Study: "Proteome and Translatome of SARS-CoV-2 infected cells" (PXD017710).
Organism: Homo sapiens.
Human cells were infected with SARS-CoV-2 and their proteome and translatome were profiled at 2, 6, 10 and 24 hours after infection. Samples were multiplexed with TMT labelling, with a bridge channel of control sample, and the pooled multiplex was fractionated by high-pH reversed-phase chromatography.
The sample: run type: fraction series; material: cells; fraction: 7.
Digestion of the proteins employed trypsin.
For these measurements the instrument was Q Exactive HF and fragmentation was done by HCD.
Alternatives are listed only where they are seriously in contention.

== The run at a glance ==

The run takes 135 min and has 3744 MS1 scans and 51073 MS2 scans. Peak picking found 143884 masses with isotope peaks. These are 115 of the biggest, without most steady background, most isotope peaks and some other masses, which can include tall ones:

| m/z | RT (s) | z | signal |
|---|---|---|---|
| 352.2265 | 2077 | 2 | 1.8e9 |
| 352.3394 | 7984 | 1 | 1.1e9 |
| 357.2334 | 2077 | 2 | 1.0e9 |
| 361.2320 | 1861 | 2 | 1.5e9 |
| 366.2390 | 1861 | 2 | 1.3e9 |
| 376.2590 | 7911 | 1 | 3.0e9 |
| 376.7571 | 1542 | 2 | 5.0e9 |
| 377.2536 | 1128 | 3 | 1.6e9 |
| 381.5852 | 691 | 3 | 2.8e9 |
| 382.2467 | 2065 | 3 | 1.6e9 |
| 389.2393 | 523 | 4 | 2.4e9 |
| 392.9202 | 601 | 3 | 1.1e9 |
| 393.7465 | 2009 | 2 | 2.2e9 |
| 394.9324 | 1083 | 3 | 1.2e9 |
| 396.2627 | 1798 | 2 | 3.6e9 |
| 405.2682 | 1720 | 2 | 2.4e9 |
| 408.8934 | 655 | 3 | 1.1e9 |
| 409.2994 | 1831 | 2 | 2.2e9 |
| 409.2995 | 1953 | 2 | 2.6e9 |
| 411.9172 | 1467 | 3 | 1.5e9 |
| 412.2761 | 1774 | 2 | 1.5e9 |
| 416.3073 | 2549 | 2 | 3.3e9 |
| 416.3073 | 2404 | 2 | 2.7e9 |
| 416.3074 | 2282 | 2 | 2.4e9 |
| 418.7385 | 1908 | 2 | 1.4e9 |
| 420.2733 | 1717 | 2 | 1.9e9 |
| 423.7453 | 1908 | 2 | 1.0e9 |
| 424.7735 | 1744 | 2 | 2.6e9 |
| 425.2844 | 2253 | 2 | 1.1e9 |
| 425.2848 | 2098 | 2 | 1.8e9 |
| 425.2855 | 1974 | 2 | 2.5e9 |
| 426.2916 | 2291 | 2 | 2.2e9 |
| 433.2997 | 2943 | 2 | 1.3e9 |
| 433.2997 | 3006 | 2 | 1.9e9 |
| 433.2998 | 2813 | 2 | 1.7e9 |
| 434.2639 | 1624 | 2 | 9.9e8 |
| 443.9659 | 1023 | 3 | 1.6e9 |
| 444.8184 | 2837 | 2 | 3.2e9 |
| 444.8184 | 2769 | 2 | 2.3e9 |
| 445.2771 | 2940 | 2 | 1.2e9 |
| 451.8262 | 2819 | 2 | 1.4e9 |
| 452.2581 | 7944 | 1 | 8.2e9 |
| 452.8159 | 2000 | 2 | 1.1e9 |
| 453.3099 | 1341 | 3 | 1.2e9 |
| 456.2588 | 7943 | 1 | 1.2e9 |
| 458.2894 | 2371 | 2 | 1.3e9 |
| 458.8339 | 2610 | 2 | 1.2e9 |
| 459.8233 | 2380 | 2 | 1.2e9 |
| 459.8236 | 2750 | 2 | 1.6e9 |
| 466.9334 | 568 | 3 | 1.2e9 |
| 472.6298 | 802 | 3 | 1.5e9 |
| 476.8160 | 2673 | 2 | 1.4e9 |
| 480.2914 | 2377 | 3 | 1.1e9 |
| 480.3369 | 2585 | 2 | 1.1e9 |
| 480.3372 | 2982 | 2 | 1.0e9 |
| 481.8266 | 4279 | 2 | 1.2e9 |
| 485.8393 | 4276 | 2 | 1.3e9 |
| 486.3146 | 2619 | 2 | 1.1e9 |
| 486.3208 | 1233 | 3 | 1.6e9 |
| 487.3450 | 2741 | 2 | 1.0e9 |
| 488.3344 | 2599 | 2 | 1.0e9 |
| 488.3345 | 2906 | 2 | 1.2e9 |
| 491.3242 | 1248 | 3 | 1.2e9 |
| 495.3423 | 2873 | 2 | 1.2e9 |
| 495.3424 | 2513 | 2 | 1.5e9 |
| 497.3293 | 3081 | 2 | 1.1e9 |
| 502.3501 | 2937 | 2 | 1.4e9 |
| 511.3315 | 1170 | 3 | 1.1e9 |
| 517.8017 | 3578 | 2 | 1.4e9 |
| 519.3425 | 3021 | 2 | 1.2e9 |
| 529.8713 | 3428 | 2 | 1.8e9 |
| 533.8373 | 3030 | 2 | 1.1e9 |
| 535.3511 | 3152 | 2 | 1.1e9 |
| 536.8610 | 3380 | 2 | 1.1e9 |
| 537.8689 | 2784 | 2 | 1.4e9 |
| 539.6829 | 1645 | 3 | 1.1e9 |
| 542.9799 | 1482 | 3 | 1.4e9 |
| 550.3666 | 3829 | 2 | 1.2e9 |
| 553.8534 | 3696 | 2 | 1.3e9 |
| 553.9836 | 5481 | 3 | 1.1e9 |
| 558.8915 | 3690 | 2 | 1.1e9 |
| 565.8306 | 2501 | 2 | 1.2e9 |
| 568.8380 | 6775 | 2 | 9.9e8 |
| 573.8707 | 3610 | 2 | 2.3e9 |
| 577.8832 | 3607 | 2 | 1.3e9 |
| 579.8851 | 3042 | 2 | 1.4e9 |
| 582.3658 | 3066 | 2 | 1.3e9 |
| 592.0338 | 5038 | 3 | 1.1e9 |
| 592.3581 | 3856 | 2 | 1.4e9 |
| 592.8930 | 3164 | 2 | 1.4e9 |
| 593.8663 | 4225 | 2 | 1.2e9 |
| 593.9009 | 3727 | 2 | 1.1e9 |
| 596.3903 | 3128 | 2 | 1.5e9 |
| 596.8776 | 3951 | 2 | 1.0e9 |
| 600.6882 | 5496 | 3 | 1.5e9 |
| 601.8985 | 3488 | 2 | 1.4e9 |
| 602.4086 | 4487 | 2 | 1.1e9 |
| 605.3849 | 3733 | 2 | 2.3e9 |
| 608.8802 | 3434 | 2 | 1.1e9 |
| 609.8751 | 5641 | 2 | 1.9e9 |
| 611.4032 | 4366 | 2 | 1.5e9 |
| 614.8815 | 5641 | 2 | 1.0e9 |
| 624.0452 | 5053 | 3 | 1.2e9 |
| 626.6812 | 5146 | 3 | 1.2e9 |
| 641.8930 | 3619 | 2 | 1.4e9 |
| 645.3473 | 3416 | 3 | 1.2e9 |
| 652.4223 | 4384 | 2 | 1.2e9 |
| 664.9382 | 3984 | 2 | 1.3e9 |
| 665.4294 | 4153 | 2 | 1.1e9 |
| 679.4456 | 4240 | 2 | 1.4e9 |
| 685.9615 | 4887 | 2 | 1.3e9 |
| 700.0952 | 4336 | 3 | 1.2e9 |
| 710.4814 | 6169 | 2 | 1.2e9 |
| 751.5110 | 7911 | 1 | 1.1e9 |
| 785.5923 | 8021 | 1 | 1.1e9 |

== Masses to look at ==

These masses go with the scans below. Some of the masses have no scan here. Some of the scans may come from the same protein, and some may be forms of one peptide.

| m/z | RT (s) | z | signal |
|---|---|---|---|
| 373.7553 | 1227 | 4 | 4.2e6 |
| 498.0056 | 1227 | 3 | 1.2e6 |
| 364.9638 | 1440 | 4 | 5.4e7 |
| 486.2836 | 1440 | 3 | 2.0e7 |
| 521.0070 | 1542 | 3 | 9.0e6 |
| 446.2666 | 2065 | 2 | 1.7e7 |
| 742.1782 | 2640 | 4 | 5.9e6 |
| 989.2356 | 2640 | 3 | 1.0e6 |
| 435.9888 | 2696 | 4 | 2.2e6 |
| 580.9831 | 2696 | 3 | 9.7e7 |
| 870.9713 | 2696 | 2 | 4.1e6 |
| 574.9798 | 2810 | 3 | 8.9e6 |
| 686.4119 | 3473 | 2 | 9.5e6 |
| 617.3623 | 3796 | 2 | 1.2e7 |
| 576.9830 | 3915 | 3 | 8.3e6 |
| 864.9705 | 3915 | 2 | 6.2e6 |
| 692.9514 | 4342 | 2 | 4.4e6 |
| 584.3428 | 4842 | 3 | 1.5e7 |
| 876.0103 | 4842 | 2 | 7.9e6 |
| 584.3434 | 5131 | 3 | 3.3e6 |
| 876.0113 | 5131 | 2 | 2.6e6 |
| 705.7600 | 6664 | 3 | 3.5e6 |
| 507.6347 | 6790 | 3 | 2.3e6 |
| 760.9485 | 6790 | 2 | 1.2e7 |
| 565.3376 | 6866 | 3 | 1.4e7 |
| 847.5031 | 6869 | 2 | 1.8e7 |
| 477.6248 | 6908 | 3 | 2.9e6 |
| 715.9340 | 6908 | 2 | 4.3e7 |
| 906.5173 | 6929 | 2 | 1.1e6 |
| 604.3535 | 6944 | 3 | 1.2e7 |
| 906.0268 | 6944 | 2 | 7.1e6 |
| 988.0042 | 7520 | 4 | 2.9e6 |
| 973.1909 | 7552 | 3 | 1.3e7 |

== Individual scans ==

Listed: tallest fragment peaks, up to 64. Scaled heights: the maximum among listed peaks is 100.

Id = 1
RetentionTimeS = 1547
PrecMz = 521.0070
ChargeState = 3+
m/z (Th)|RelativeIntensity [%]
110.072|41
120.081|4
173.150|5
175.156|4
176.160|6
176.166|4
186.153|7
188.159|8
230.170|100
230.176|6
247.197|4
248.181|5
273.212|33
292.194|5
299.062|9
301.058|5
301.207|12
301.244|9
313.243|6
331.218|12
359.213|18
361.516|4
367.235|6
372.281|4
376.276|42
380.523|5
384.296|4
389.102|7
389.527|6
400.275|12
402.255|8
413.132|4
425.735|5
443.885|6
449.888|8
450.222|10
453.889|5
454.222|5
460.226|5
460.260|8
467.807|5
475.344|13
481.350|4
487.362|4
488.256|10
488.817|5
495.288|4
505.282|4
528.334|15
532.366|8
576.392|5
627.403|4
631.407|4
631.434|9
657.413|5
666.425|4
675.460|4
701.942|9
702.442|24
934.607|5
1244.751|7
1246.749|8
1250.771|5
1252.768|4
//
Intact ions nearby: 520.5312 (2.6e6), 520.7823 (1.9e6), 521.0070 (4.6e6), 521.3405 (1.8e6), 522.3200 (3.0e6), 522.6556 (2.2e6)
Candidate peptides:
1. (+229.16)-AVQVSNK(+229.16)K(+229.16) (prob. 95%)
From: RNA-binding protein 28 (RBM28, Q9NW13)
Peak labels: 230.17 -> tag ion | 273.21 -> a1 | 301.21 -> b1 | 372.28 -> a2 | 376.28 -> y1 | 400.28 -> b2 | 467.81 -> y4^2+ | 528.33 -> b3 | 627.40 -> b4 | 934.61 -> y4

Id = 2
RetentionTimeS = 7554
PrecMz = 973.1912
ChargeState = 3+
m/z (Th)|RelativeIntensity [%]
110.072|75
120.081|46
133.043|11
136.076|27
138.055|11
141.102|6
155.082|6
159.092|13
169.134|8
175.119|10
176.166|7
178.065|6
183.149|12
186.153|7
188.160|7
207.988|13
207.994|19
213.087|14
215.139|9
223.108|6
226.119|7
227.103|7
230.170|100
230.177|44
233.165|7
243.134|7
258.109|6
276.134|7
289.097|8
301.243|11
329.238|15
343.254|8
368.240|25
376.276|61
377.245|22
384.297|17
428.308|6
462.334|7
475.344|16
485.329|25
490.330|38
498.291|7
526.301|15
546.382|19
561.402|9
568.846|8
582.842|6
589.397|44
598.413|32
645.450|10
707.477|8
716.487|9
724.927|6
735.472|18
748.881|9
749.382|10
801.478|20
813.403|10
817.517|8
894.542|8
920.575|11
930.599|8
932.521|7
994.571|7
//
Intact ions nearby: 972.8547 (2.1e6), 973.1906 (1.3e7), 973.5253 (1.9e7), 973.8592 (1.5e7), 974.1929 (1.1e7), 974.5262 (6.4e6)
Candidate peptides:
1. (+229.16)-VVGIHMQGLGC(+57.02)DEMLQGFAVAVK(+229.16) (prob. 99%)
From: Glutathione reductase, mitochondrial (GSR, P00390)
Peak labels: 110.07 -> H immonium | 120.08 -> F immonium | 133.04 -> C(cam) immonium | 230.17 -> tag ion | 276.13 -> int. GFA | 301.24 -> a1 | 329.24 -> b1 | 368.24 -> b5^2+ | 376.28 -> y1 | 428.31 -> b2 | 475.34 -> y2 | 485.33 -> b3 | 526.30 -> b8^2+ | 546.38 -> y3 | 582.84 -> b9^2+ | 598.41 -> b4 | 645.45 -> y4 | 707.48 -> a5 | 716.49 -> y5 | 735.47 -> b5 | 748.88 -> b12^2+ | 749.38 -> b12^2+ M+1 | 813.40 -> b13^2+ | 920.58 -> y7 | 994.57 -> b7

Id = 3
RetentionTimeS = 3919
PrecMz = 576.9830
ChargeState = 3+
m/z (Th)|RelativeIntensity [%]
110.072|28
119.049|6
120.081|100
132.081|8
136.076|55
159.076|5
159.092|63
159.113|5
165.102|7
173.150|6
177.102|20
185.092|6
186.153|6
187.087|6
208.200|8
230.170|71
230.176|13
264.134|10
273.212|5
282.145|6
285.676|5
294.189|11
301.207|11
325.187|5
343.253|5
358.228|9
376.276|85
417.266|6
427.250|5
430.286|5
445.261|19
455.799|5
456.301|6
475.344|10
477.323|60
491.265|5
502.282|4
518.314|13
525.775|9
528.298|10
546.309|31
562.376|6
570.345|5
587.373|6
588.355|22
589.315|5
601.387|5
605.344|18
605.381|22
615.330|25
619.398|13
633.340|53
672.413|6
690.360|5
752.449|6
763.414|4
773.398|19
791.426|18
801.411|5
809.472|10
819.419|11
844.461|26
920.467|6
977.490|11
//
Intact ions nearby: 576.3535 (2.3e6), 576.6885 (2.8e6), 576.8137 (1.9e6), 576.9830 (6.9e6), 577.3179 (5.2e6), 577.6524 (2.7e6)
Candidate peptides:
1. (+229.16)-AGSTSWTGFQTK(+229.16) (prob. 99%)
From: RNA-binding protein 28 (RBM28, Q9NW13)
Peak labels: 120.08 -> F immonium | 159.08 -> int. TG | 159.09 -> W immonium | 230.17 -> tag ion | 273.21 -> a1 | 294.19 -> y3-H2O^2+ | 301.21 -> b1 | 358.23 -> b2 | 376.28 -> y1 | 417.27 -> a3 | 427.25 -> b3-H2O | 445.26 -> b3 | 477.32 -> y2 | 518.31 -> a4 | 528.30 -> b4-H2O | 546.31 -> b4 | 587.37 -> y3-H2O | 588.36 -> y3-NH3 | 605.34 -> a5 | 605.38 -> y3 | 615.33 -> b5-H2O | 633.34 -> b5 | 752.45 -> y4 | 791.43 -> a6 | 801.41 -> b6-H2O | 809.47 -> y5 | 819.42 -> b6 | 920.47 -> b7 | 977.49 -> b8
Another precursor seems to contribute: (+229.16)-LSLEGDHSTPPSAYGSVK(+229.16), charge 4, m/z 576.56; its peaks: 430.29 -> b2 | 475.34 -> y2 | 562.38 -> y3 | 619.40 -> y4 | 672.41 -> b4 | 844.46 -> b6

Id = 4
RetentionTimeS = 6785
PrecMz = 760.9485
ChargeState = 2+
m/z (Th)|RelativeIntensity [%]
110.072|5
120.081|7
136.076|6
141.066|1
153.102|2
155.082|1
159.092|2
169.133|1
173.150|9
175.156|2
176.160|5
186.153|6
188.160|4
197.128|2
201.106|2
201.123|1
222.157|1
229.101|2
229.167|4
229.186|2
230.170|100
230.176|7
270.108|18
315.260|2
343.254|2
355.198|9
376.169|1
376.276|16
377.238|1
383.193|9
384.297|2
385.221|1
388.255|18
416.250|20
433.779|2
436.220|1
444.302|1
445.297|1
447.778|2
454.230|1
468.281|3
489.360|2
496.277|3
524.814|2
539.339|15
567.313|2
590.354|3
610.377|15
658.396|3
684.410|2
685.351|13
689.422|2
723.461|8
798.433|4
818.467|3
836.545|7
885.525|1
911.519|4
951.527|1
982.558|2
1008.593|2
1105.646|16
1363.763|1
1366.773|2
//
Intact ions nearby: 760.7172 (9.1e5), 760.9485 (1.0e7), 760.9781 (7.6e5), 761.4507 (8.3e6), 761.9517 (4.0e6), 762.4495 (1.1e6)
Candidate peptides:
1. (+229.16)-WPGDILAYK(+229.16) (prob. 99%)
From: ATP-binding cassette sub-family F member 2 (ABCF2, Q9UG63)
Peak labels: 136.08 -> Y immonium | 159.09 -> W immonium | 230.17 -> tag ion | 270.11 -> int. PGD | 376.28 -> y1 | 383.19 -> int. PGDI | 388.26 -> a1 | 416.25 -> b1 | 496.28 -> int. PGDIL | 539.34 -> y2 | 567.31 -> int. PGDILA | 610.38 -> y3 | 685.35 -> b4 | 723.46 -> y4 | 798.43 -> b5 | 836.55 -> y5 | 911.52 -> b6 | 982.56 -> b7 | 1008.59 -> y7 | 1105.65 -> y8

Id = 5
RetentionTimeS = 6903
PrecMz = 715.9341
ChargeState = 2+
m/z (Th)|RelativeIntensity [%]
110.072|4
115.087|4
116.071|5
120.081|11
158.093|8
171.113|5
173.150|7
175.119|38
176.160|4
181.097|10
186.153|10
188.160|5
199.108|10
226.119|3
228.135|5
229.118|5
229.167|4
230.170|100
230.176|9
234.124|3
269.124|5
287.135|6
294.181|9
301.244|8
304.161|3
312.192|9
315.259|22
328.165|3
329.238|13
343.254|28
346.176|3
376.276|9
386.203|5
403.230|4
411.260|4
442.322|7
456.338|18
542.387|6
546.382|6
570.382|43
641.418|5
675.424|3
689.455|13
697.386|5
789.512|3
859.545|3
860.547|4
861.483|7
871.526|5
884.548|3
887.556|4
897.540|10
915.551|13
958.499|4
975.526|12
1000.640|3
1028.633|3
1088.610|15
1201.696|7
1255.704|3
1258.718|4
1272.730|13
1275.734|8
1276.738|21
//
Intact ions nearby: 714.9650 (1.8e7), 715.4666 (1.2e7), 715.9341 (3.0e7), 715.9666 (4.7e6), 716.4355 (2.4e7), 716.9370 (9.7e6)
Candidate peptides:
1. (+229.16)-LLNFPTIVER (prob. 99%)
From: ATPase GET3 (GET3, O43681)
Peak labels: 120.08 -> F immonium | 158.09 -> y1-NH3 | 171.11 -> int. PT-CO | 175.12 -> y1 | 181.10 -> int. PT-H2O | 199.11 -> int. PT | 228.14 -> int. LN | 229.12 -> int. VE | 230.17 -> tag ion | 287.14 -> y2-NH3 | 294.18 -> int. PTI-H2O | 304.16 -> y2 | 312.19 -> int. PTI | 315.26 -> a1 | 328.17 -> int. FPT-H2O | 343.25 -> b1 | 346.18 -> int. FPT | 386.20 -> y3-NH3 | 403.23 -> y3 | 411.26 -> int. PTIV | 456.34 -> b2 | 542.39 -> a3 | 570.38 -> b3 | 697.39 -> y6-NH3 | 861.48 -> y7 | 887.56 -> a6 | 897.54 -> b6-H2O | 915.55 -> b6 | 958.50 -> y8-NH3 | 975.53 -> y8 | 1000.64 -> a7 | 1028.63 -> b7 | 1088.61 -> y9
Another precursor seems to contribute: (+229.16)-VLQALEGLK(+229.16), charge 2, m/z 714.96; its peaks: 376.28 -> y1 | 442.32 -> b2 | 546.38 -> y3 | 641.42 -> b4 | 675.42 -> y4 | 859.55 -> y6

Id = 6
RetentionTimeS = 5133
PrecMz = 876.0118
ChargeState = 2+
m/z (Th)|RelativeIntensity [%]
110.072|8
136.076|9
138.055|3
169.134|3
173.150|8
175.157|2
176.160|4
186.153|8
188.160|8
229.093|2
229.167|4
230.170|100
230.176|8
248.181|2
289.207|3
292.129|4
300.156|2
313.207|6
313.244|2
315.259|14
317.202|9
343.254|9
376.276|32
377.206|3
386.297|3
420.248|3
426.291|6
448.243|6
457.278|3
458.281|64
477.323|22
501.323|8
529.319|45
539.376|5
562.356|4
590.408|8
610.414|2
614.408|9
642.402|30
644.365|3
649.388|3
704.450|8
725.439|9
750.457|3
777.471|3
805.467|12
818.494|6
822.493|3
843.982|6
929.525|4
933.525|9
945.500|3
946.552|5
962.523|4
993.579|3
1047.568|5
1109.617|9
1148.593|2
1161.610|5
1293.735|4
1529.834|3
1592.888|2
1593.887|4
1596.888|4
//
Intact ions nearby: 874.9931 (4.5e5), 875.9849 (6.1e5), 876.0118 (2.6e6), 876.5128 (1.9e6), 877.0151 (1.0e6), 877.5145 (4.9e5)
Candidate peptides:
1. (+229.16)-LN(+0.98)AIYQNNLTK(+229.16) (prob. 99%)
From: Glutathione reductase, mitochondrial (GSR, P00390)
Peak labels: 136.08 -> Y immonium | 229.09 -> int. NN | 230.17 -> tag ion | 292.13 -> int. YQ | 300.16 -> int. N(+0.98)AI | 315.26 -> a1 | 343.25 -> b1 | 376.28 -> y1 | 458.28 -> b2 | 477.32 -> y2 | 501.32 -> a3 | 529.32 -> b3 | 590.41 -> y3 | 614.41 -> a4 | 642.40 -> b4 | 704.45 -> y4 | 777.47 -> a5 | 805.47 -> b5 | 818.49 -> y5 | 929.53 -> y6-NH3 | 933.53 -> b6 | 946.55 -> y6 | 1047.57 -> b7 | 1109.62 -> y7 | 1161.61 -> b8 | 1293.74 -> y9

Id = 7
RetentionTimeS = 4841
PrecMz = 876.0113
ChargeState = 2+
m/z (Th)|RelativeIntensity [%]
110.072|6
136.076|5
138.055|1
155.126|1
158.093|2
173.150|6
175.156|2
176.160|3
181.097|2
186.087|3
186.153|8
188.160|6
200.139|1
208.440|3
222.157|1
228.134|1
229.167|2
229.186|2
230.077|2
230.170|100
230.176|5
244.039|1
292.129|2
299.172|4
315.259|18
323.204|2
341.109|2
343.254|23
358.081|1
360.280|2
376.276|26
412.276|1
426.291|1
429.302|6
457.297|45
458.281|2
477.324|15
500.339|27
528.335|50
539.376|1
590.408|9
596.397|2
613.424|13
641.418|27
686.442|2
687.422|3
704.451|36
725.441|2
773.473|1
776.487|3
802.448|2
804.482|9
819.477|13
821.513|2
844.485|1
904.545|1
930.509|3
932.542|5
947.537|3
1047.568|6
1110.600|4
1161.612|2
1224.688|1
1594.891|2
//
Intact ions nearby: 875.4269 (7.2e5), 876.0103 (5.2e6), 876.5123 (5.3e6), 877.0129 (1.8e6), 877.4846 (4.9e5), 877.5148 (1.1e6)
The same precursor as scan 6, but 5 min earlier. A modification may sit on another residue here, which would move the fragments between the two sites. The peaks in common include scan 6's b1, b7, b8, y1, y2, y3 and y4.
Candidate peptides:
1. (+229.16)-LNAIYQN(+0.98)NLTK(+229.16) (prob. 99%)
From: Glutathione reductase, mitochondrial (GSR, P00390)
Peak labels: 136.08 -> Y immonium | 158.09 -> int. NA-CO | 186.09 -> int. NA | 200.14 -> int. NL-CO | 228.13 -> int. NL | 230.08 -> int. N(+0.98)N | 230.17 -> tag ion | 292.13 -> int. YQ | 299.17 -> int. NAI | 315.26 -> a1 | 343.25 -> b1 | 376.28 -> y1 | 429.30 -> a2 | 457.30 -> b2 | 477.32 -> y2 | 500.34 -> a3 | 528.34 -> b3 | 590.41 -> y3 | 613.42 -> a4 | 641.42 -> b4 | 686.44 -> y4-H2O | 687.42 -> y4-NH3 | 704.45 -> y4 | 776.49 -> a5 | 802.45 -> y5-NH3 | 804.48 -> b5 | 819.48 -> y5 | 904.55 -> a6 | 930.51 -> y6-NH3 | 932.54 -> b6 | 947.54 -> y6 | 1047.57 -> b7 | 1110.60 -> y7 | 1161.61 -> b8

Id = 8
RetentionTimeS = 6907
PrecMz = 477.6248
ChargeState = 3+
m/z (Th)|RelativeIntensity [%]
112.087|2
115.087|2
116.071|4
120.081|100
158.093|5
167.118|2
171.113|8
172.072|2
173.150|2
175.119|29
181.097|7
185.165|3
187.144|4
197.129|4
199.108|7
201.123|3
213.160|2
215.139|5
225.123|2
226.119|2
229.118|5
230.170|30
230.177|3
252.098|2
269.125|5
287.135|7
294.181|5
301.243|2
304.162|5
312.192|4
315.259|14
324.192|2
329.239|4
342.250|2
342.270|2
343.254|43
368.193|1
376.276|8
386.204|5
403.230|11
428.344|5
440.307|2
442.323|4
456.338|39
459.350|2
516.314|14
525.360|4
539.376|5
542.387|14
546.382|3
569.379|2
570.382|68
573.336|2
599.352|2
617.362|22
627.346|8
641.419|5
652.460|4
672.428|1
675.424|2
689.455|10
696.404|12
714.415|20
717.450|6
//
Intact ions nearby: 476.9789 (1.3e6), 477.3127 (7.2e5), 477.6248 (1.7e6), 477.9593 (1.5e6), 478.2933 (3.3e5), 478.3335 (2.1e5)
The same neutral mass as scan 5, at another charge and at about the same time. Shared peaks include that scan's b1, b2, b3, y1, y2 and y3.
Candidate peptides:
1. (+229.16)-LLNFPTIVER (prob. 99%)
From: ATPase GET3 (GET3, O43681)
Peak labels: 112.09 -> R-NH3 immonium | 120.08 -> F immonium | 158.09 -> y1-NH3 | 171.11 -> int. PT-CO | 175.12 -> y1 | 181.10 -> int. PT-H2O | 185.17 -> int. IV-CO | 187.14 -> int. TI-CO | 197.13 -> int. TI-H2O | 199.11 -> int. PT | 201.12 -> int. VE-CO | 213.16 -> int. IV | 215.14 -> int. TI | 229.12 -> int. VE | 230.17 -> tag ion | 287.14 -> y2-NH3 | 294.18 -> int. PTI-H2O | 304.16 -> y2 | 312.19 -> int. PTI | 315.26 -> a1 | 343.25 -> b1 | 386.20 -> y3-NH3 | 403.23 -> y3 | 428.34 -> a2 | 456.34 -> b2 | 516.31 -> y4 | 542.39 -> a3 | 570.38 -> b3 | 599.35 -> y5-H2O | 617.36 -> y5 | 689.46 -> a4 | 696.40 -> y6-H2O | 714.42 -> y6 | 717.45 -> b4

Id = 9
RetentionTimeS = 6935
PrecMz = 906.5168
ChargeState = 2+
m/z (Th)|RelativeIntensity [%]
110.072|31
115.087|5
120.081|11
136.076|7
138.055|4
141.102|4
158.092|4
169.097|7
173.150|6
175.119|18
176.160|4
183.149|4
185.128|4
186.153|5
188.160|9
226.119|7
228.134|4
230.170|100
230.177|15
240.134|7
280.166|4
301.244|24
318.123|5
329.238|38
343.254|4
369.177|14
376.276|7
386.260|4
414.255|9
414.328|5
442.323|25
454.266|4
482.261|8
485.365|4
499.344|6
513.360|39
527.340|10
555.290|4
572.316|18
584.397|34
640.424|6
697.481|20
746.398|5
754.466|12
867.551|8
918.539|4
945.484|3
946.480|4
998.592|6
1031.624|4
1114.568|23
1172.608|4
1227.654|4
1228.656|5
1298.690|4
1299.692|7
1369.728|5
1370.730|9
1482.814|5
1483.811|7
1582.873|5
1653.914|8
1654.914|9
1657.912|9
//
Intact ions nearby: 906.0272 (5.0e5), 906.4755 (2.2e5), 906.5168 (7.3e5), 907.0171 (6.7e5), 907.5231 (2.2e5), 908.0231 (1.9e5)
Candidate peptides:
1. (+229.16)-VLAALPAAELVQAC(+57.02)R selected as M+1 (prob. 80%)
From: F-box only protein 2 (FBXO2, Q9UK22), if the peptide is right
Peak labels: 158.09 -> y1-NH3 | 175.12 -> y1 | 230.17 -> tag ion | 240.13 -> int. PAA | 301.24 -> a1 | 318.12 -> y2-NH3 | 329.24 -> b1 | 369.18 -> int. PAAE | 414.33 -> a2 | 442.32 -> b2 | 482.26 -> int. PAAEL | 485.37 -> a3 | 513.36 -> b3 | 584.40 -> b4 | 697.48 -> b5 | 746.40 -> y6 | 946.48 -> y8 | 1114.57 -> y10 | 1227.65 -> y11 | 1228.66 -> y11 M+1 | 1298.69 -> y12 | 1299.69 -> y12 M+1 | 1369.73 -> y13 | 1370.73 -> y13 M+1 | 1482.81 -> y14 | 1483.81 -> y14 M+1

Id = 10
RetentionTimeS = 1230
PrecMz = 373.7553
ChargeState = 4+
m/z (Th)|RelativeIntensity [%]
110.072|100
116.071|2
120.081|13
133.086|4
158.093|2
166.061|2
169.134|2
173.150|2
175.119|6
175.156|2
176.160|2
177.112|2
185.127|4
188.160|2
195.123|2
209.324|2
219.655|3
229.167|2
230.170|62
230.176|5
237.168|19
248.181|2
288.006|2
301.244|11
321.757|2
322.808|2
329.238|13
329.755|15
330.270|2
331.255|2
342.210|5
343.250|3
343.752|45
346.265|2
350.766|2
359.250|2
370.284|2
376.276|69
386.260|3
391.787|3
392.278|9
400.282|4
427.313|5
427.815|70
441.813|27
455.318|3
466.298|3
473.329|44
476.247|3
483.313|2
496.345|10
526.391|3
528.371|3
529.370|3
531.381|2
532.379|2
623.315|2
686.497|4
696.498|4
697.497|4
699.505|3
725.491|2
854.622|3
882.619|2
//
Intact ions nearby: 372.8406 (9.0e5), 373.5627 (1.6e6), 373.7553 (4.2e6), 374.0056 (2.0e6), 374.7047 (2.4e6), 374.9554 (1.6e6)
Candidate peptides:
1. (+229.16)-VK(+229.16)PVHPK(+229.16) (prob. 99%)
From: RNA-binding protein 28 (RBM28, Q9NW13)
Peak labels: 110.07 -> H immonium | 230.17 -> tag ion | 237.17 -> y2^2+ | 301.24 -> a1 | 329.24 -> b1 | 343.75 -> b2^2+ | 359.25 -> y1-NH3 | 376.28 -> y1 | 392.28 -> b3^2+ | 441.81 -> b4^2+ | 455.32 -> y2-H2O | 473.33 -> y2 | 686.50 -> b2 | 854.62 -> a4 | 882.62 -> b4

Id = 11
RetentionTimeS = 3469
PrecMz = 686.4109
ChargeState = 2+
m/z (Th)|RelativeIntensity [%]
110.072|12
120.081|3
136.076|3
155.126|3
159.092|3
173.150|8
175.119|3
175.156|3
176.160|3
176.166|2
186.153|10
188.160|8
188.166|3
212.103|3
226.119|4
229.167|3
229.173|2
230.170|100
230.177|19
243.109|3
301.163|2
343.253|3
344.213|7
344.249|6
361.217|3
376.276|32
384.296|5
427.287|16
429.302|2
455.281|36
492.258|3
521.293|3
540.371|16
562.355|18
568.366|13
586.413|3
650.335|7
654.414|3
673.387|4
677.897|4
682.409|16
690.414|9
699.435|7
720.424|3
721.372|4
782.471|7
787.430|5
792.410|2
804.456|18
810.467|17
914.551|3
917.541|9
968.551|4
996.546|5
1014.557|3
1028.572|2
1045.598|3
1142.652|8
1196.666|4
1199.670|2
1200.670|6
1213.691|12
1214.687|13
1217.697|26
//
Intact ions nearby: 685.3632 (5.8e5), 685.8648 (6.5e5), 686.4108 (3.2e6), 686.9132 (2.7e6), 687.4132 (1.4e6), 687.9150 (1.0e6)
Candidate peptides:
1. (+229.16)-PQINQWK(+229.16) (prob. 99%)
From: RNA-binding protein 28 (RBM28, Q9NW13)
Peak labels: 159.09 -> W immonium | 230.17 -> tag ion | 376.28 -> y1 | 427.29 -> a2 | 455.28 -> b2 | 540.37 -> a3 | 562.36 -> y2 | 568.37 -> b3 | 654.41 -> a4 | 673.39 -> y3-NH3 | 677.90 -> precursor-NH3^2+ | 682.41 -> b4 | 690.41 -> y3 | 782.47 -> a5 | 787.43 -> y4-NH3 | 804.46 -> y4 | 810.47 -> b5 | 917.54 -> y5 | 968.55 -> a6 | 996.55 -> b6 | 1028.57 -> y6-NH3 | 1045.60 -> y6

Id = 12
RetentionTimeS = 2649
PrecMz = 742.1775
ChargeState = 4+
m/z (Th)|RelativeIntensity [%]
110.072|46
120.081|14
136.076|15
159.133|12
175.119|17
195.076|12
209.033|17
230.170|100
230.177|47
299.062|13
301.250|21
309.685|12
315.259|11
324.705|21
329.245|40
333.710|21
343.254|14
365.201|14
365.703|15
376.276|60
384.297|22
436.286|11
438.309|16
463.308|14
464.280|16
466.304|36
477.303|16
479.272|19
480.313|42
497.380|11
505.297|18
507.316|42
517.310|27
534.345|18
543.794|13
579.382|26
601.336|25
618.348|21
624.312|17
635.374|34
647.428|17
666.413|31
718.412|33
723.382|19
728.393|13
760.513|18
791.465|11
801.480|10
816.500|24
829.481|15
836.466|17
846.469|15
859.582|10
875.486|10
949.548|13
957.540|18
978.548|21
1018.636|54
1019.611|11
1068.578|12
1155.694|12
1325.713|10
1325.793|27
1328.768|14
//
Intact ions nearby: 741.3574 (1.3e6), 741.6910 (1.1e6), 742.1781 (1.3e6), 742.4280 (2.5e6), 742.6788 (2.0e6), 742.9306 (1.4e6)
Candidate peptides:
1. (+229.16)-TK(+229.16)VMDVHDGK(+229.16)VVSTHEQVLR (prob. 90%)
From: Keratin, type I cytoskeletal 14 (KRT14, P02533) (or a close relative), a common contaminant
Peak labels: 110.07 -> H immonium | 175.12 -> y1 | 230.17 -> tag ion | 517.31 -> b5^2+ | 635.37 -> b7^2+ | 791.47 -> y12^2+ | 949.55 -> b11^2+ | 1068.58 -> y9

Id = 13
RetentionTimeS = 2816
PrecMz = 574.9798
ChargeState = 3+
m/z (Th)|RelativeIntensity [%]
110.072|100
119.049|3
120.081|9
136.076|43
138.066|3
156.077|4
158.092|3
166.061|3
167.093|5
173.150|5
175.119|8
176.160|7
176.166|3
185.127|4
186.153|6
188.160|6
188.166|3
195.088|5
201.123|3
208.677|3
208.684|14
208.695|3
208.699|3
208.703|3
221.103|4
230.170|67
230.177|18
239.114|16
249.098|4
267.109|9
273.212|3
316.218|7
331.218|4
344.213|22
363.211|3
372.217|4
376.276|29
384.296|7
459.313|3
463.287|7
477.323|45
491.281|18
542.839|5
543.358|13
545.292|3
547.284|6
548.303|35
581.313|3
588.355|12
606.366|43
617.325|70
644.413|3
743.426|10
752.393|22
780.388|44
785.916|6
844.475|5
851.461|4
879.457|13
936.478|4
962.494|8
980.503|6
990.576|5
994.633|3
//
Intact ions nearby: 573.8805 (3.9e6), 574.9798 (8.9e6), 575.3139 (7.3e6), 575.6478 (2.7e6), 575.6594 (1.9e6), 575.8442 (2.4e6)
Candidate peptides:
1. (+229.16)-NFGS(-18.01)YVTHETK(+229.16) (prob. 90%)
From: Dynein light chain 1, cytoplasmic (DYNLL1, P63167) (or a close relative)
Peak labels: 110.07 -> H immonium | 120.08 -> F immonium | 136.08 -> Y immonium | 201.12 -> int. VT | 221.10 -> int. TH-H2O | 230.17 -> tag ion | 239.11 -> int. TH | 249.10 -> int. HE-H2O | 267.11 -> int. HE | 316.22 -> a1 | 344.21 -> b1 | 363.21 -> y4-H2O^2+ | 372.22 -> y4^2+ | 376.28 -> y1 | 459.31 -> y2-H2O | 463.29 -> a2 | 477.32 -> y2 | 491.28 -> b2 | 545.29 -> y7-NH3^2+ | 548.30 -> b3 | 588.36 -> y3-H2O | 606.37 -> y3 | 617.33 -> b4 | 743.43 -> y4 | 752.39 -> a5 | 780.39 -> b5 | 844.48 -> y5 | 851.46 -> a6 | 879.46 -> b6 | 962.49 -> b7-H2O | 980.50 -> b7

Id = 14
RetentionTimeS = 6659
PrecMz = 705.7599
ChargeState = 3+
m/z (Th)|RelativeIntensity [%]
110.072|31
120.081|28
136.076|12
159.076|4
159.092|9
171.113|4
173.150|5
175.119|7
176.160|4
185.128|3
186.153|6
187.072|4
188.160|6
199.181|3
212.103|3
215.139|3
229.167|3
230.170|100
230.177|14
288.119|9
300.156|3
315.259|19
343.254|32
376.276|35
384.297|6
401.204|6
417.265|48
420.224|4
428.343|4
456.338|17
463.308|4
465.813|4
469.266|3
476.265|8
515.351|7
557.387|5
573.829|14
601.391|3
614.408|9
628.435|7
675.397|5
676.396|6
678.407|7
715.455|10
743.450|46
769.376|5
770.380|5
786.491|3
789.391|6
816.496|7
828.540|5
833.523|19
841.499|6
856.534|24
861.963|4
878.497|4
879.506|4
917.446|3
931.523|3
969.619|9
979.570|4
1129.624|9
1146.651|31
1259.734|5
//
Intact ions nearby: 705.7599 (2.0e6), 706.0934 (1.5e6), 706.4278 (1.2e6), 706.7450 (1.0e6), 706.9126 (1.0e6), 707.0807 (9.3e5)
Candidate peptides:
1. (+229.16)-LLTGELLPTDGMIRK(+229.16) (prob. 99%)
From: ATP-binding cassette sub-family F member 2 (ABCF2, Q9UG63)
Peak labels: 159.08 -> int. TG | 187.07 -> int. GE | 215.14 -> int. LT | 230.17 -> tag ion | 288.12 -> int. TGE | 300.16 -> int. GEL | 315.26 -> a1 | 343.25 -> b1 | 376.28 -> y1 | 401.20 -> int. LTGE | 417.27 -> y5^2+ | 428.34 -> a2 | 456.34 -> b2 | 515.35 -> y2-NH3 | 557.39 -> b3 | 573.83 -> y8^2+ | 614.41 -> b4 | 628.44 -> y3-NH3 | 715.46 -> a5 | 743.45 -> b5 | 816.50 -> y5-NH3 | 828.54 -> a6 | 833.52 -> y5 | 856.53 -> b6 | 878.50 -> y14-NH3^2+ | 931.52 -> y6-NH3 | 969.62 -> b7 | 1129.62 -> y8-NH3 | 1146.65 -> y8 | 1259.73 -> y9

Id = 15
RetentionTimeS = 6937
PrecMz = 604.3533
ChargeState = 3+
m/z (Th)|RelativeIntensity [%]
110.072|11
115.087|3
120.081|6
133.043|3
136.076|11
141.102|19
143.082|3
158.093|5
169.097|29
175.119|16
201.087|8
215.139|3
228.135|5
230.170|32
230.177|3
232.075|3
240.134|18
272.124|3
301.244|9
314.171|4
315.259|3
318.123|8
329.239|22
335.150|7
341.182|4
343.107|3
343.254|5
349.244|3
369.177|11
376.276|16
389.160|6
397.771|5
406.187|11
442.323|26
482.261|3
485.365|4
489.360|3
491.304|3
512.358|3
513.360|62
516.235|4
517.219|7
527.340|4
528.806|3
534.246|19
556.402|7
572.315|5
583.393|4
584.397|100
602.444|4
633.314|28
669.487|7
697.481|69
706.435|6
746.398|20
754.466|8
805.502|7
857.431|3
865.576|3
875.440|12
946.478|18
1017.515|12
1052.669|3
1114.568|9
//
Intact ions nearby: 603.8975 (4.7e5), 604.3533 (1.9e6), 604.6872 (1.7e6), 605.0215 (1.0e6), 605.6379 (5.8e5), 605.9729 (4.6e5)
Candidate peptides:
1. (+229.16)-VLAALPAAELVQAC(+57.02)R (prob. 99%)
From: F-box only protein 2 (FBXO2, Q9UK22)
Peak labels: 115.09 -> int. AA-CO | 133.04 -> C(cam) immonium | 141.10 -> int. PA-CO | 143.08 -> int. AA | 158.09 -> y1-NH3 | 169.10 -> int. PA | 175.12 -> y1 | 201.09 -> int. AE | 228.14 -> int. VQ | 230.17 -> tag ion | 232.08 -> int. AC(+57.02) | 240.13 -> int. PAA | 272.12 -> int. AAE | 301.24 -> a1 | 314.17 -> int. AEL | 318.12 -> y2-NH3 | 329.24 -> b1 | 335.15 -> y2 | 369.18 -> int. PAAE | 389.16 -> y3-NH3 | 406.19 -> y3 | 442.32 -> b2 | 482.26 -> int. PAAEL | 485.37 -> a3 | 513.36 -> b3 | 516.24 -> y4-H2O | 517.22 -> y4-NH3 | 534.25 -> y4 | 556.40 -> a4 | 584.40 -> b4 | 633.31 -> y5 | 669.49 -> a5 | 697.48 -> b5 | 746.40 -> y6 | 857.43 -> y7-H2O | 865.58 -> b7 | 875.44 -> y7 | 946.48 -> y8 | 1017.52 -> y9 | 1114.57 -> y10

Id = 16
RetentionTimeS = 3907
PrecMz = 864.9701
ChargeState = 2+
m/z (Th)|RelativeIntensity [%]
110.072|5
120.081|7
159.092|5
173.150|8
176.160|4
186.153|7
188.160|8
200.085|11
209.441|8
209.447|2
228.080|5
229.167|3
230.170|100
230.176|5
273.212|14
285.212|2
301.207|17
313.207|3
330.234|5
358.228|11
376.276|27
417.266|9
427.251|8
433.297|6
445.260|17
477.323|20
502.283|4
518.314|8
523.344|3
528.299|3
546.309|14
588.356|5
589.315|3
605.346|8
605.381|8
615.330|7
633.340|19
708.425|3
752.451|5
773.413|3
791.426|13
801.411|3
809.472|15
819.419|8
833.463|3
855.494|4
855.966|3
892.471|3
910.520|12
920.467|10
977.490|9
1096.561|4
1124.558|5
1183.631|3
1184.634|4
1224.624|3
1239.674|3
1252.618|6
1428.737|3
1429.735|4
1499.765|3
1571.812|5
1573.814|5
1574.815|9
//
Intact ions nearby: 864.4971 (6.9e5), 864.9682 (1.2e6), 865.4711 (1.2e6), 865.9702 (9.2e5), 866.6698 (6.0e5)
Same neutral mass as scan 3, at another charge and at about the same time. Recurring here: scan 3's b6, b7, b8, y1, y2, y3, y4 and y5.
Candidate peptides:
1. (+229.16)-AGSTSWTGFQTK(+229.16) (prob. 99%)
From: RNA-binding protein 28 (RBM28, Q9NW13)
Peak labels: 120.08 -> F immonium | 159.09 -> W immonium | 230.17 -> tag ion | 273.21 -> a1 | 301.21 -> b1 | 330.23 -> a2 | 358.23 -> b2 | 376.28 -> y1 | 417.27 -> a3 | 427.25 -> b3-H2O | 445.26 -> b3 | 477.32 -> y2 | 518.31 -> a4 | 528.30 -> b4-H2O | 546.31 -> b4 | 588.36 -> y3-NH3 | 605.35 -> a5 | 605.38 -> y3 | 615.33 -> b5-H2O | 633.34 -> b5 | 752.45 -> y4 | 791.43 -> a6 | 801.41 -> b6-H2O | 809.47 -> y5 | 819.42 -> b6 | 855.97 -> precursor-H2O^2+ | 892.47 -> a7 | 910.52 -> y6 | 920.47 -> b7 | 977.49 -> b8 | 1096.56 -> a9 | 1124.56 -> b9 | 1183.63 -> y8 | 1184.63 -> y8 M+1 | 1224.62 -> a10 | 1252.62 -> b10 | 1428.74 -> y11 | 1429.74 -> y11 M+1

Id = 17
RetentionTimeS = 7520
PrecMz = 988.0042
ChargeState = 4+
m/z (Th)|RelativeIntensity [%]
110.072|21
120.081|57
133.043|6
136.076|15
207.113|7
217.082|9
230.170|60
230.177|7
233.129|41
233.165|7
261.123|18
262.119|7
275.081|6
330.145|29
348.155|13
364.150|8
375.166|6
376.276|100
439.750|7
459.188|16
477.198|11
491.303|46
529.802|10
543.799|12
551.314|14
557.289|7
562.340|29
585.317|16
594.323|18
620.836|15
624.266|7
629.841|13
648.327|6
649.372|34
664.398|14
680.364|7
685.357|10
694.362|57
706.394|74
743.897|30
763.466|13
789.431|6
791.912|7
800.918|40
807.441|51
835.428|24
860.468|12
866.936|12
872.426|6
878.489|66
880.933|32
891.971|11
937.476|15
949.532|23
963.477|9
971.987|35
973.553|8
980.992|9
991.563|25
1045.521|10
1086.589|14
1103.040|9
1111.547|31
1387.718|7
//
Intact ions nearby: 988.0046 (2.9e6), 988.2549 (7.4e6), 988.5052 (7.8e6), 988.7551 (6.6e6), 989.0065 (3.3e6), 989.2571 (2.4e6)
Candidate peptides:
1. (+229.16)-PSHLVDAHTAEVNC(+57.02)LSFNPYSEFILATGSADK(+229.16) (prob. 99%)
From: Histone-binding protein RBBP7 (RBBP7, Q16576)
Peak labels: 110.07 -> H immonium | 120.08 -> F immonium | 133.04 -> C(cam) immonium | 136.08 -> Y immonium | 217.08 -> int. SE | 230.17 -> tag ion | 233.13 -> int. PY-CO | 261.12 -> int. PY | 262.12 -> int. FN | 275.08 -> int. NC(+57.02) | 330.15 -> int. PYS-H2O | 348.16 -> int. PYS | 364.15 -> int. SEF | 375.17 -> int. NPY | 376.28 -> y1 | 439.75 -> b6^2+ | 477.20 -> int. PYSE | 491.30 -> y2 | 543.80 -> b8^2+ | 551.31 -> b3 | 562.34 -> y3 | 585.32 -> b9-H2O^2+ | 594.32 -> b9^2+ | 620.84 -> b10-H2O^2+ | 624.27 -> int. PYSEF | 629.84 -> b10^2+ | 649.37 -> y4 | 664.40 -> b4 | 685.36 -> b11-H2O^2+ | 694.36 -> b11^2+ | 706.39 -> y5 | 743.90 -> b12^2+ | 763.47 -> b5 | 789.43 -> y6-H2O | 791.91 -> b13-H2O^2+ | 800.92 -> b13^2+ | 807.44 -> y6 | 872.43 -> b14-NH3^2+ | 878.49 -> b6 | 880.93 -> b14^2+ | 937.48 -> b15^2+ | 949.53 -> b7 | 971.99 -> b16-H2O^2+ | 973.55 -> y8-H2O | 980.99 -> b16^2+ | 991.56 -> y8 | 1045.52 -> b17-H2O^2+ | 1086.59 -> b8 | 1103.04 -> b18-NH3^2+ | 1111.55 -> b18^2+ | 1387.72 -> b11

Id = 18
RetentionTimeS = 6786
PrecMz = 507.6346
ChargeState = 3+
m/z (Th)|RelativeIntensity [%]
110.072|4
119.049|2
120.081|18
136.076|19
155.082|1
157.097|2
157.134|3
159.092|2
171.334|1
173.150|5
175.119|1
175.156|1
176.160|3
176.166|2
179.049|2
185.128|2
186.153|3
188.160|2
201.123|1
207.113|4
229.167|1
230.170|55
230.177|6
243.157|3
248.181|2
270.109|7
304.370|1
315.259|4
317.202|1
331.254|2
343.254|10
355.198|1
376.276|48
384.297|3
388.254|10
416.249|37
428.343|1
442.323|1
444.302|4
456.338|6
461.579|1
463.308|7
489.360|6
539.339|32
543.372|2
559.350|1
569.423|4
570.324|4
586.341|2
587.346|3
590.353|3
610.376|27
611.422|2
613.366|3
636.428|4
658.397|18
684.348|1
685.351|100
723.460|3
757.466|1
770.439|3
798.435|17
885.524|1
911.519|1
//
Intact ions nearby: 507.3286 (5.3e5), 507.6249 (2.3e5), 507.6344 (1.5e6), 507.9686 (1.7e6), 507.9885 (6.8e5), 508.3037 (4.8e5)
Same neutral mass as scan 4, in a different charge state and at about the same time. The peaks in common include that scan's b1, b4, b5, b6, y1, y2, y3 and y4.
Candidate peptides:
1. (+229.16)-WPGDILAYK(+229.16) (prob. 99%)
From: ATP-binding cassette sub-family F member 2 (ABCF2, Q9UG63)
Peak labels: 136.08 -> Y immonium | 155.08 -> int. PG | 157.13 -> int. LA-CO | 159.09 -> W immonium | 185.13 -> int. LA | 230.17 -> tag ion | 270.11 -> int. PGD | 376.28 -> y1 | 388.25 -> a1 | 416.25 -> b1 | 539.34 -> y2 | 570.32 -> b3 | 610.38 -> y3 | 685.35 -> b4 | 723.46 -> y4 | 770.44 -> a5 | 798.44 -> b5 | 911.52 -> b6

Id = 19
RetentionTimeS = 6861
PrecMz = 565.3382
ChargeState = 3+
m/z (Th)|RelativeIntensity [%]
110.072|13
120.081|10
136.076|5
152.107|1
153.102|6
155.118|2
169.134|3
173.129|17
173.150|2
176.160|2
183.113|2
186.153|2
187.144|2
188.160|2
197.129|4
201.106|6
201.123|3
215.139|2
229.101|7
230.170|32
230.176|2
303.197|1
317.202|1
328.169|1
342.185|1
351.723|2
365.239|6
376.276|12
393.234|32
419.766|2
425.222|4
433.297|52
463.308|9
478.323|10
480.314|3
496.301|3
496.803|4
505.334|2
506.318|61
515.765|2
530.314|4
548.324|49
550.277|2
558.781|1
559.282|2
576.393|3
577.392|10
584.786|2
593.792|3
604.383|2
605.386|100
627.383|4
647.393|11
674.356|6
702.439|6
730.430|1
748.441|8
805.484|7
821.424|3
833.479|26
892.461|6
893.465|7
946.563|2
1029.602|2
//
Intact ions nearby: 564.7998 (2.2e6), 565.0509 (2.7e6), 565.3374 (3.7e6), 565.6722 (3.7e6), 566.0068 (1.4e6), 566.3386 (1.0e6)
Candidate peptides:
1. (+229.16)-YIVPMLTVDGK(+229.16) (prob. 99%)
From: Aldo-keto reductase family 1 member A1 (AKR1A1, P14550)
Peak labels: 136.08 -> Y immonium | 169.13 -> int. VP-CO | 173.13 -> int. TV-CO | 183.11 -> int. TV-H2O | 187.14 -> int. LT-CO | 197.13 -> int. VP | 201.11 -> int. PM-CO | 201.12 -> int. TV | 215.14 -> int. LT | 229.10 -> int. PM | 230.17 -> tag ion | 328.17 -> int. VPM | 342.19 -> int. PML | 365.24 -> a1 | 376.28 -> y1 | 393.23 -> b1 | 433.30 -> y2 | 478.32 -> a2 | 506.32 -> b2 | 530.31 -> y3-H2O | 548.32 -> y3 | 577.39 -> a3 | 605.39 -> b3 | 647.39 -> y4 | 702.44 -> b4 | 730.43 -> y5-H2O | 748.44 -> y5 | 805.48 -> a5 | 833.48 -> b5 | 946.56 -> b6 | 1029.60 -> b7-H2O

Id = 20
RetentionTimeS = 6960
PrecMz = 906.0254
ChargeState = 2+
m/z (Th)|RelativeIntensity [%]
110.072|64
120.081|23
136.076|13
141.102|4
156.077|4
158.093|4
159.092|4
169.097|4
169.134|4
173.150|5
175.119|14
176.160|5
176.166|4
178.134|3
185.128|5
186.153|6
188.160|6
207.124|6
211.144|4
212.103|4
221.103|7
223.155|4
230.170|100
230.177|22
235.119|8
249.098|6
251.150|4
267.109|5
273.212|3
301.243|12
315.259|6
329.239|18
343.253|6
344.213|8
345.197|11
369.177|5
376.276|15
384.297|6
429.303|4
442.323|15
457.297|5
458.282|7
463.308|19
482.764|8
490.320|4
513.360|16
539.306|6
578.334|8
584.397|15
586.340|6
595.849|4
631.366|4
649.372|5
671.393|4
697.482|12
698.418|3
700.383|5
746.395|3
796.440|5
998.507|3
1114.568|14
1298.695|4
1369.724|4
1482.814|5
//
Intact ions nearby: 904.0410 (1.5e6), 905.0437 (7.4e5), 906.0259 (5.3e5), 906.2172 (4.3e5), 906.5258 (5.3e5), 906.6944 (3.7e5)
The same neutral mass as scan 15, at another charge and at about the same time. The peaks in common include that scan's b1, b2, b3, b4, b5, y1, y6 and y10.
Candidate peptides:
1. (+229.16)-VLAALPAAELVQAC(+57.02)R (prob. 99%)
From: F-box only protein 2 (FBXO2, Q9UK22)
Peak labels: 158.09 -> y1-NH3 | 175.12 -> y1 | 230.17 -> tag ion | 301.24 -> a1 | 329.24 -> b1 | 369.18 -> int. PAAE | 442.32 -> b2 | 513.36 -> b3 | 584.40 -> b4 | 697.48 -> b5 | 746.40 -> y6 | 1114.57 -> y10 | 1298.70 -> y12 | 1369.72 -> y13 | 1482.81 -> y14

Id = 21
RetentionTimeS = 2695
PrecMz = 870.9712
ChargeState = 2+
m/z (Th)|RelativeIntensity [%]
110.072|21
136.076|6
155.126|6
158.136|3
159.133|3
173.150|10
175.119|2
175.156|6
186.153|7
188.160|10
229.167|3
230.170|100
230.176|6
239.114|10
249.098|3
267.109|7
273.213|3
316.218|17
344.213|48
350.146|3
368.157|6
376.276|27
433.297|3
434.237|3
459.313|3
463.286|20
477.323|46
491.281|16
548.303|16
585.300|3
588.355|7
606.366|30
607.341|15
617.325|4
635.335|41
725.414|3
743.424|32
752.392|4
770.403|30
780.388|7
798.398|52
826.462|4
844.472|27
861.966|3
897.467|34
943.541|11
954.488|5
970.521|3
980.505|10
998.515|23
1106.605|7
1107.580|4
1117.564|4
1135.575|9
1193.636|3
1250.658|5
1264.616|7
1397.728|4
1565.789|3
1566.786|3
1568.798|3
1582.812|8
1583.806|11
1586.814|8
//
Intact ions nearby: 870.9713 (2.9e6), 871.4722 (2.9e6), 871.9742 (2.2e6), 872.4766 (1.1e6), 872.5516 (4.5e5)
Compared with scan 13, the neutral mass is about 18.01 Da heavier. Recurring here: scan 13's b1, b2, b3, y1, y2, y3, y4 and y5. Shifted by that mass: that scan's b4 to 635.34, b5 to 798.40, b6 to 897.47, b7 to 998.52.
Candidate peptides:
1. (+229.16)-NFGSYVTHETK(+229.16) (prob. 99%)
From: Dynein light chain 1, cytoplasmic (DYNLL1, P63167) (or a close relative)
Peak labels: 110.07 -> H immonium | 136.08 -> Y immonium | 230.17 -> tag ion | 239.11 -> int. TH | 249.10 -> int. HE-H2O | 267.11 -> int. HE | 316.22 -> a1 | 344.21 -> b1 | 350.15 -> int. THE-H2O | 368.16 -> int. THE | 376.28 -> y1 | 459.31 -> y2-H2O | 463.29 -> a2 | 477.32 -> y2 | 491.28 -> b2 | 548.30 -> b3 | 588.36 -> y3-H2O | 606.37 -> y3 | 607.34 -> a4 | 617.33 -> b4-H2O | 635.34 -> b4 | 725.41 -> y4-H2O | 743.42 -> y4 | 770.40 -> a5 | 780.39 -> b5-H2O | 798.40 -> b5 | 826.46 -> y5-H2O | 844.47 -> y5 | 861.97 -> precursor-H2O^2+ | 897.47 -> b6 | 943.54 -> y6 | 970.52 -> a7 | 980.51 -> b7-H2O | 998.52 -> b7 | 1106.61 -> y7 | 1107.58 -> a8 | 1117.56 -> b8-H2O | 1135.58 -> b8 | 1193.64 -> y8 | 1250.66 -> y9 | 1264.62 -> b9 | 1397.73 -> y10

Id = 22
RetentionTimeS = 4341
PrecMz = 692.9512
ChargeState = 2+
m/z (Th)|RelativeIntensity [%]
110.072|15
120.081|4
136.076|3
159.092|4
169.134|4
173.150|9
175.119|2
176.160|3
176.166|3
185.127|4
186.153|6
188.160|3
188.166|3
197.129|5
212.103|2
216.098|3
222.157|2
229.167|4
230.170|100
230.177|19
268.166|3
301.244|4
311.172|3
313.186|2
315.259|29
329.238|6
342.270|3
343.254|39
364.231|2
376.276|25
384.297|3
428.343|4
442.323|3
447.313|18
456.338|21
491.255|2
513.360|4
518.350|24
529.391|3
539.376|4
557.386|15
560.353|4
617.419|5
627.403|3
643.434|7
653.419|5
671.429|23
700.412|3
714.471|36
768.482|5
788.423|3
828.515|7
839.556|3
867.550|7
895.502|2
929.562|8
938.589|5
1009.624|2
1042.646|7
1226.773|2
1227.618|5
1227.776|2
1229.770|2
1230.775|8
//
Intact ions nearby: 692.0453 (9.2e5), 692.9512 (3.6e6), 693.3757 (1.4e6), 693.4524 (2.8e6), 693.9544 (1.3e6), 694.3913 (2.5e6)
Candidate peptides:
1. (+229.16)-ILTNPVAAK(+229.16) (prob. 99%)
From: Testin (TES, Q9UGI8)
Peak labels: 169.13 -> int. PV-CO | 197.13 -> int. PV | 212.10 -> int. NP | 216.10 -> int. TN | 230.17 -> tag ion | 268.17 -> int. PVA | 311.17 -> int. NPV | 315.26 -> a1 | 343.25 -> b1 | 376.28 -> y1 | 428.34 -> a2 | 447.31 -> y2 | 456.34 -> b2 | 518.35 -> y3 | 529.39 -> a3 | 539.38 -> b3-H2O | 557.39 -> b3 | 617.42 -> y4 | 643.43 -> a4 | 653.42 -> b4-H2O | 671.43 -> b4 | 714.47 -> y5 | 768.48 -> b5 | 828.52 -> y6 | 839.56 -> a6 | 867.55 -> b6 | 929.56 -> y7 | 938.59 -> b7 | 1009.62 -> b8 | 1042.65 -> y8

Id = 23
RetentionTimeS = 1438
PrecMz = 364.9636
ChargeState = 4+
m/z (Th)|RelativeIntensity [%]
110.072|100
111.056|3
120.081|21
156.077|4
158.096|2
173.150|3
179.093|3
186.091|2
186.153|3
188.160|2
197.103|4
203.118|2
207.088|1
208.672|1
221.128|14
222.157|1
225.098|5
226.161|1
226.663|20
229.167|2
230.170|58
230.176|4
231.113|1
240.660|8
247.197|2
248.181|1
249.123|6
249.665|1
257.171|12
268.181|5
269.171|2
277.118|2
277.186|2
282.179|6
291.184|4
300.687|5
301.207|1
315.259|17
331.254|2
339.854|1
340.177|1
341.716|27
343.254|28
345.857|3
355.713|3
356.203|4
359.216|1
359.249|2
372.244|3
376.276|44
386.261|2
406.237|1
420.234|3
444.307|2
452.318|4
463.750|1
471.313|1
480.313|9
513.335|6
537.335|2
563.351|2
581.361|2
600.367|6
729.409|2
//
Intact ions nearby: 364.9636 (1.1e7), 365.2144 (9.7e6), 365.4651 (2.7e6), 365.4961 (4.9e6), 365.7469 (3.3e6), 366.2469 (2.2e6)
Candidate peptides:
1. (+229.16)-LHTFESHK(+229.16) (prob. 99%)
From: Histone-binding protein RBBP7 (RBBP7, Q16576)
Peak labels: 110.07 -> H immonium | 120.08 -> F immonium | 197.10 -> int. SH-CO | 207.09 -> int. SH-H2O | 221.13 -> int. TF-CO | 225.10 -> int. SH | 230.17 -> tag ion | 231.11 -> int. TF-H2O | 240.66 -> b2^2+ | 249.12 -> int. TF | 257.17 -> y2^2+ | 277.12 -> int. FE | 282.18 -> b3-H2O^2+ | 291.18 -> b3^2+ | 300.69 -> y3^2+ | 315.26 -> a1 | 343.25 -> b1 | 355.71 -> b4-H2O^2+ | 356.20 -> y4-H2O^2+ | 359.25 -> y1-NH3 | 376.28 -> y1 | 420.23 -> b5-H2O^2+ | 452.32 -> a2 | 463.75 -> b6-H2O^2+ | 480.31 -> b2 | 513.34 -> y2 | 563.35 -> b3-H2O | 581.36 -> b3 | 600.37 -> y3 | 729.41 -> y4

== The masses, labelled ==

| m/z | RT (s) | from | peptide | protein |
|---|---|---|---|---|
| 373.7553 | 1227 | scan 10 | (+229.16)-VK(+229.16)PVHPK(+229.16) | RBM28 |
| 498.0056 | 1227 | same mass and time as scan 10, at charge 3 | (+229.16)-VK(+229.16)PVHPK(+229.16) | RBM28 |
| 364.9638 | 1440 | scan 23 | (+229.16)-LHTFESHK(+229.16) | RBBP7 |
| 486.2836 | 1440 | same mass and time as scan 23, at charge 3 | (+229.16)-LHTFESHK(+229.16) | RBBP7 |
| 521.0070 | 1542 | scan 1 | (+229.16)-AVQVSNK(+229.16)K(+229.16) | RBM28 |
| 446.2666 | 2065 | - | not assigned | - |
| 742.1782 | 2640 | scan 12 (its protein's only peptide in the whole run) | (+229.16)-TK(+229.16)VMDVHDGK(+229.16)VVSTHEQVLR | KRT14 (or a close relative), a contaminant (rests on one peptide) |
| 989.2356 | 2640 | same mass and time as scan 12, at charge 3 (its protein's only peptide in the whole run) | (+229.16)-TK(+229.16)VMDVHDGK(+229.16)VVSTHEQVLR | KRT14 (or a close relative), a contaminant (rests on one peptide) |
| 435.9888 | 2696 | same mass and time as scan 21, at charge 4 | (+229.16)-NFGSYVTHETK(+229.16) | DYNLL1 (or a close relative) |
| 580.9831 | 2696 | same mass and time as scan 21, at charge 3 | (+229.16)-NFGSYVTHETK(+229.16) | DYNLL1 (or a close relative) |
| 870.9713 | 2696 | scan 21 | (+229.16)-NFGSYVTHETK(+229.16) | DYNLL1 (or a close relative) |
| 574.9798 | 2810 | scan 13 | (+229.16)-NFGS(-18.01)YVTHETK(+229.16) | DYNLL1 (or a close relative) |
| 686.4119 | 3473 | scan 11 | (+229.16)-PQINQWK(+229.16) | RBM28 |
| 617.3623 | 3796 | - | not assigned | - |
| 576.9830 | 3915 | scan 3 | (+229.16)-AGSTSWTGFQTK(+229.16) | RBM28 |
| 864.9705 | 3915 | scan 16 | (+229.16)-AGSTSWTGFQTK(+229.16) | RBM28 |
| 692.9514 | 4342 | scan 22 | (+229.16)-ILTNPVAAK(+229.16) | TES |
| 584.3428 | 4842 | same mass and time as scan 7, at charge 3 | (+229.16)-LNAIYQN(+0.98)NLTK(+229.16) | GSR |
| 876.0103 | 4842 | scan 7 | (+229.16)-LNAIYQN(+0.98)NLTK(+229.16) | GSR |
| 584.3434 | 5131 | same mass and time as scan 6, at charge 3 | (+229.16)-LN(+0.98)AIYQNNLTK(+229.16) | GSR |
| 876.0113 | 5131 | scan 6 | (+229.16)-LN(+0.98)AIYQNNLTK(+229.16) | GSR |
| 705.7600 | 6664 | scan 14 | (+229.16)-LLTGELLPTDGMIRK(+229.16) | ABCF2 |
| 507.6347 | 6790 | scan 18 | (+229.16)-WPGDILAYK(+229.16) | ABCF2 |
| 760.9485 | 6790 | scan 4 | (+229.16)-WPGDILAYK(+229.16) | ABCF2 |
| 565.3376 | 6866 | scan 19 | (+229.16)-YIVPMLTVDGK(+229.16) | AKR1A1 |
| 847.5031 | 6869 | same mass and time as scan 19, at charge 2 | (+229.16)-YIVPMLTVDGK(+229.16) | AKR1A1 |
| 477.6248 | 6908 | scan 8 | (+229.16)-LLNFPTIVER | GET3 |
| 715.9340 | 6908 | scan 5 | (+229.16)-LLNFPTIVER | GET3 |
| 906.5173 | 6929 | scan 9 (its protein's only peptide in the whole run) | (+229.16)-VLAALPAAELVQAC(+57.02)R selected as M+1 (uncertain) | FBXO2, if the peptide is right (rests on one peptide) |
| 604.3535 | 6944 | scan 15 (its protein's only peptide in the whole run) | (+229.16)-VLAALPAAELVQAC(+57.02)R | FBXO2 (rests on one peptide) |
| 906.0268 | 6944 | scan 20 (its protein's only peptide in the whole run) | (+229.16)-VLAALPAAELVQAC(+57.02)R | FBXO2 (rests on one peptide) |
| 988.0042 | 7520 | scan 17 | (+229.16)-PSHLVDAHTAEVNC(+57.02)LSFNPYSEFILATGSADK(+229.16) | RBBP7 |
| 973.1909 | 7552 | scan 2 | (+229.16)-VVGIHMQGLGC(+57.02)DEMLQGFAVAVK(+229.16) | GSR |

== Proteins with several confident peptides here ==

- Scans 1, 3, 10, 11 and 16: 4 peptides of RNA-binding protein 28 (RBM28, Q9NW13). These scans cover residues 316-323, 642-653, 689-695 and 699-705 of its 759 residues.
- Scans 2, 6 and 7: 2 peptides of Glutathione reductase, mitochondrial (GSR, P00390). These scans cover residues 154-164 and 474-496 of its 522 residues.
- Scans 4, 14 and 18: 2 peptides of ATP-binding cassette sub-family F member 2 (ABCF2, Q9UG63). These scans cover residues 442-456 and 594-602 of its 623 residues.
- Scans 17 and 23: 2 peptides of Histone-binding protein RBBP7 (RBBP7, Q16576). These scans cover residues 264-295 and 309-316 of its 425 residues.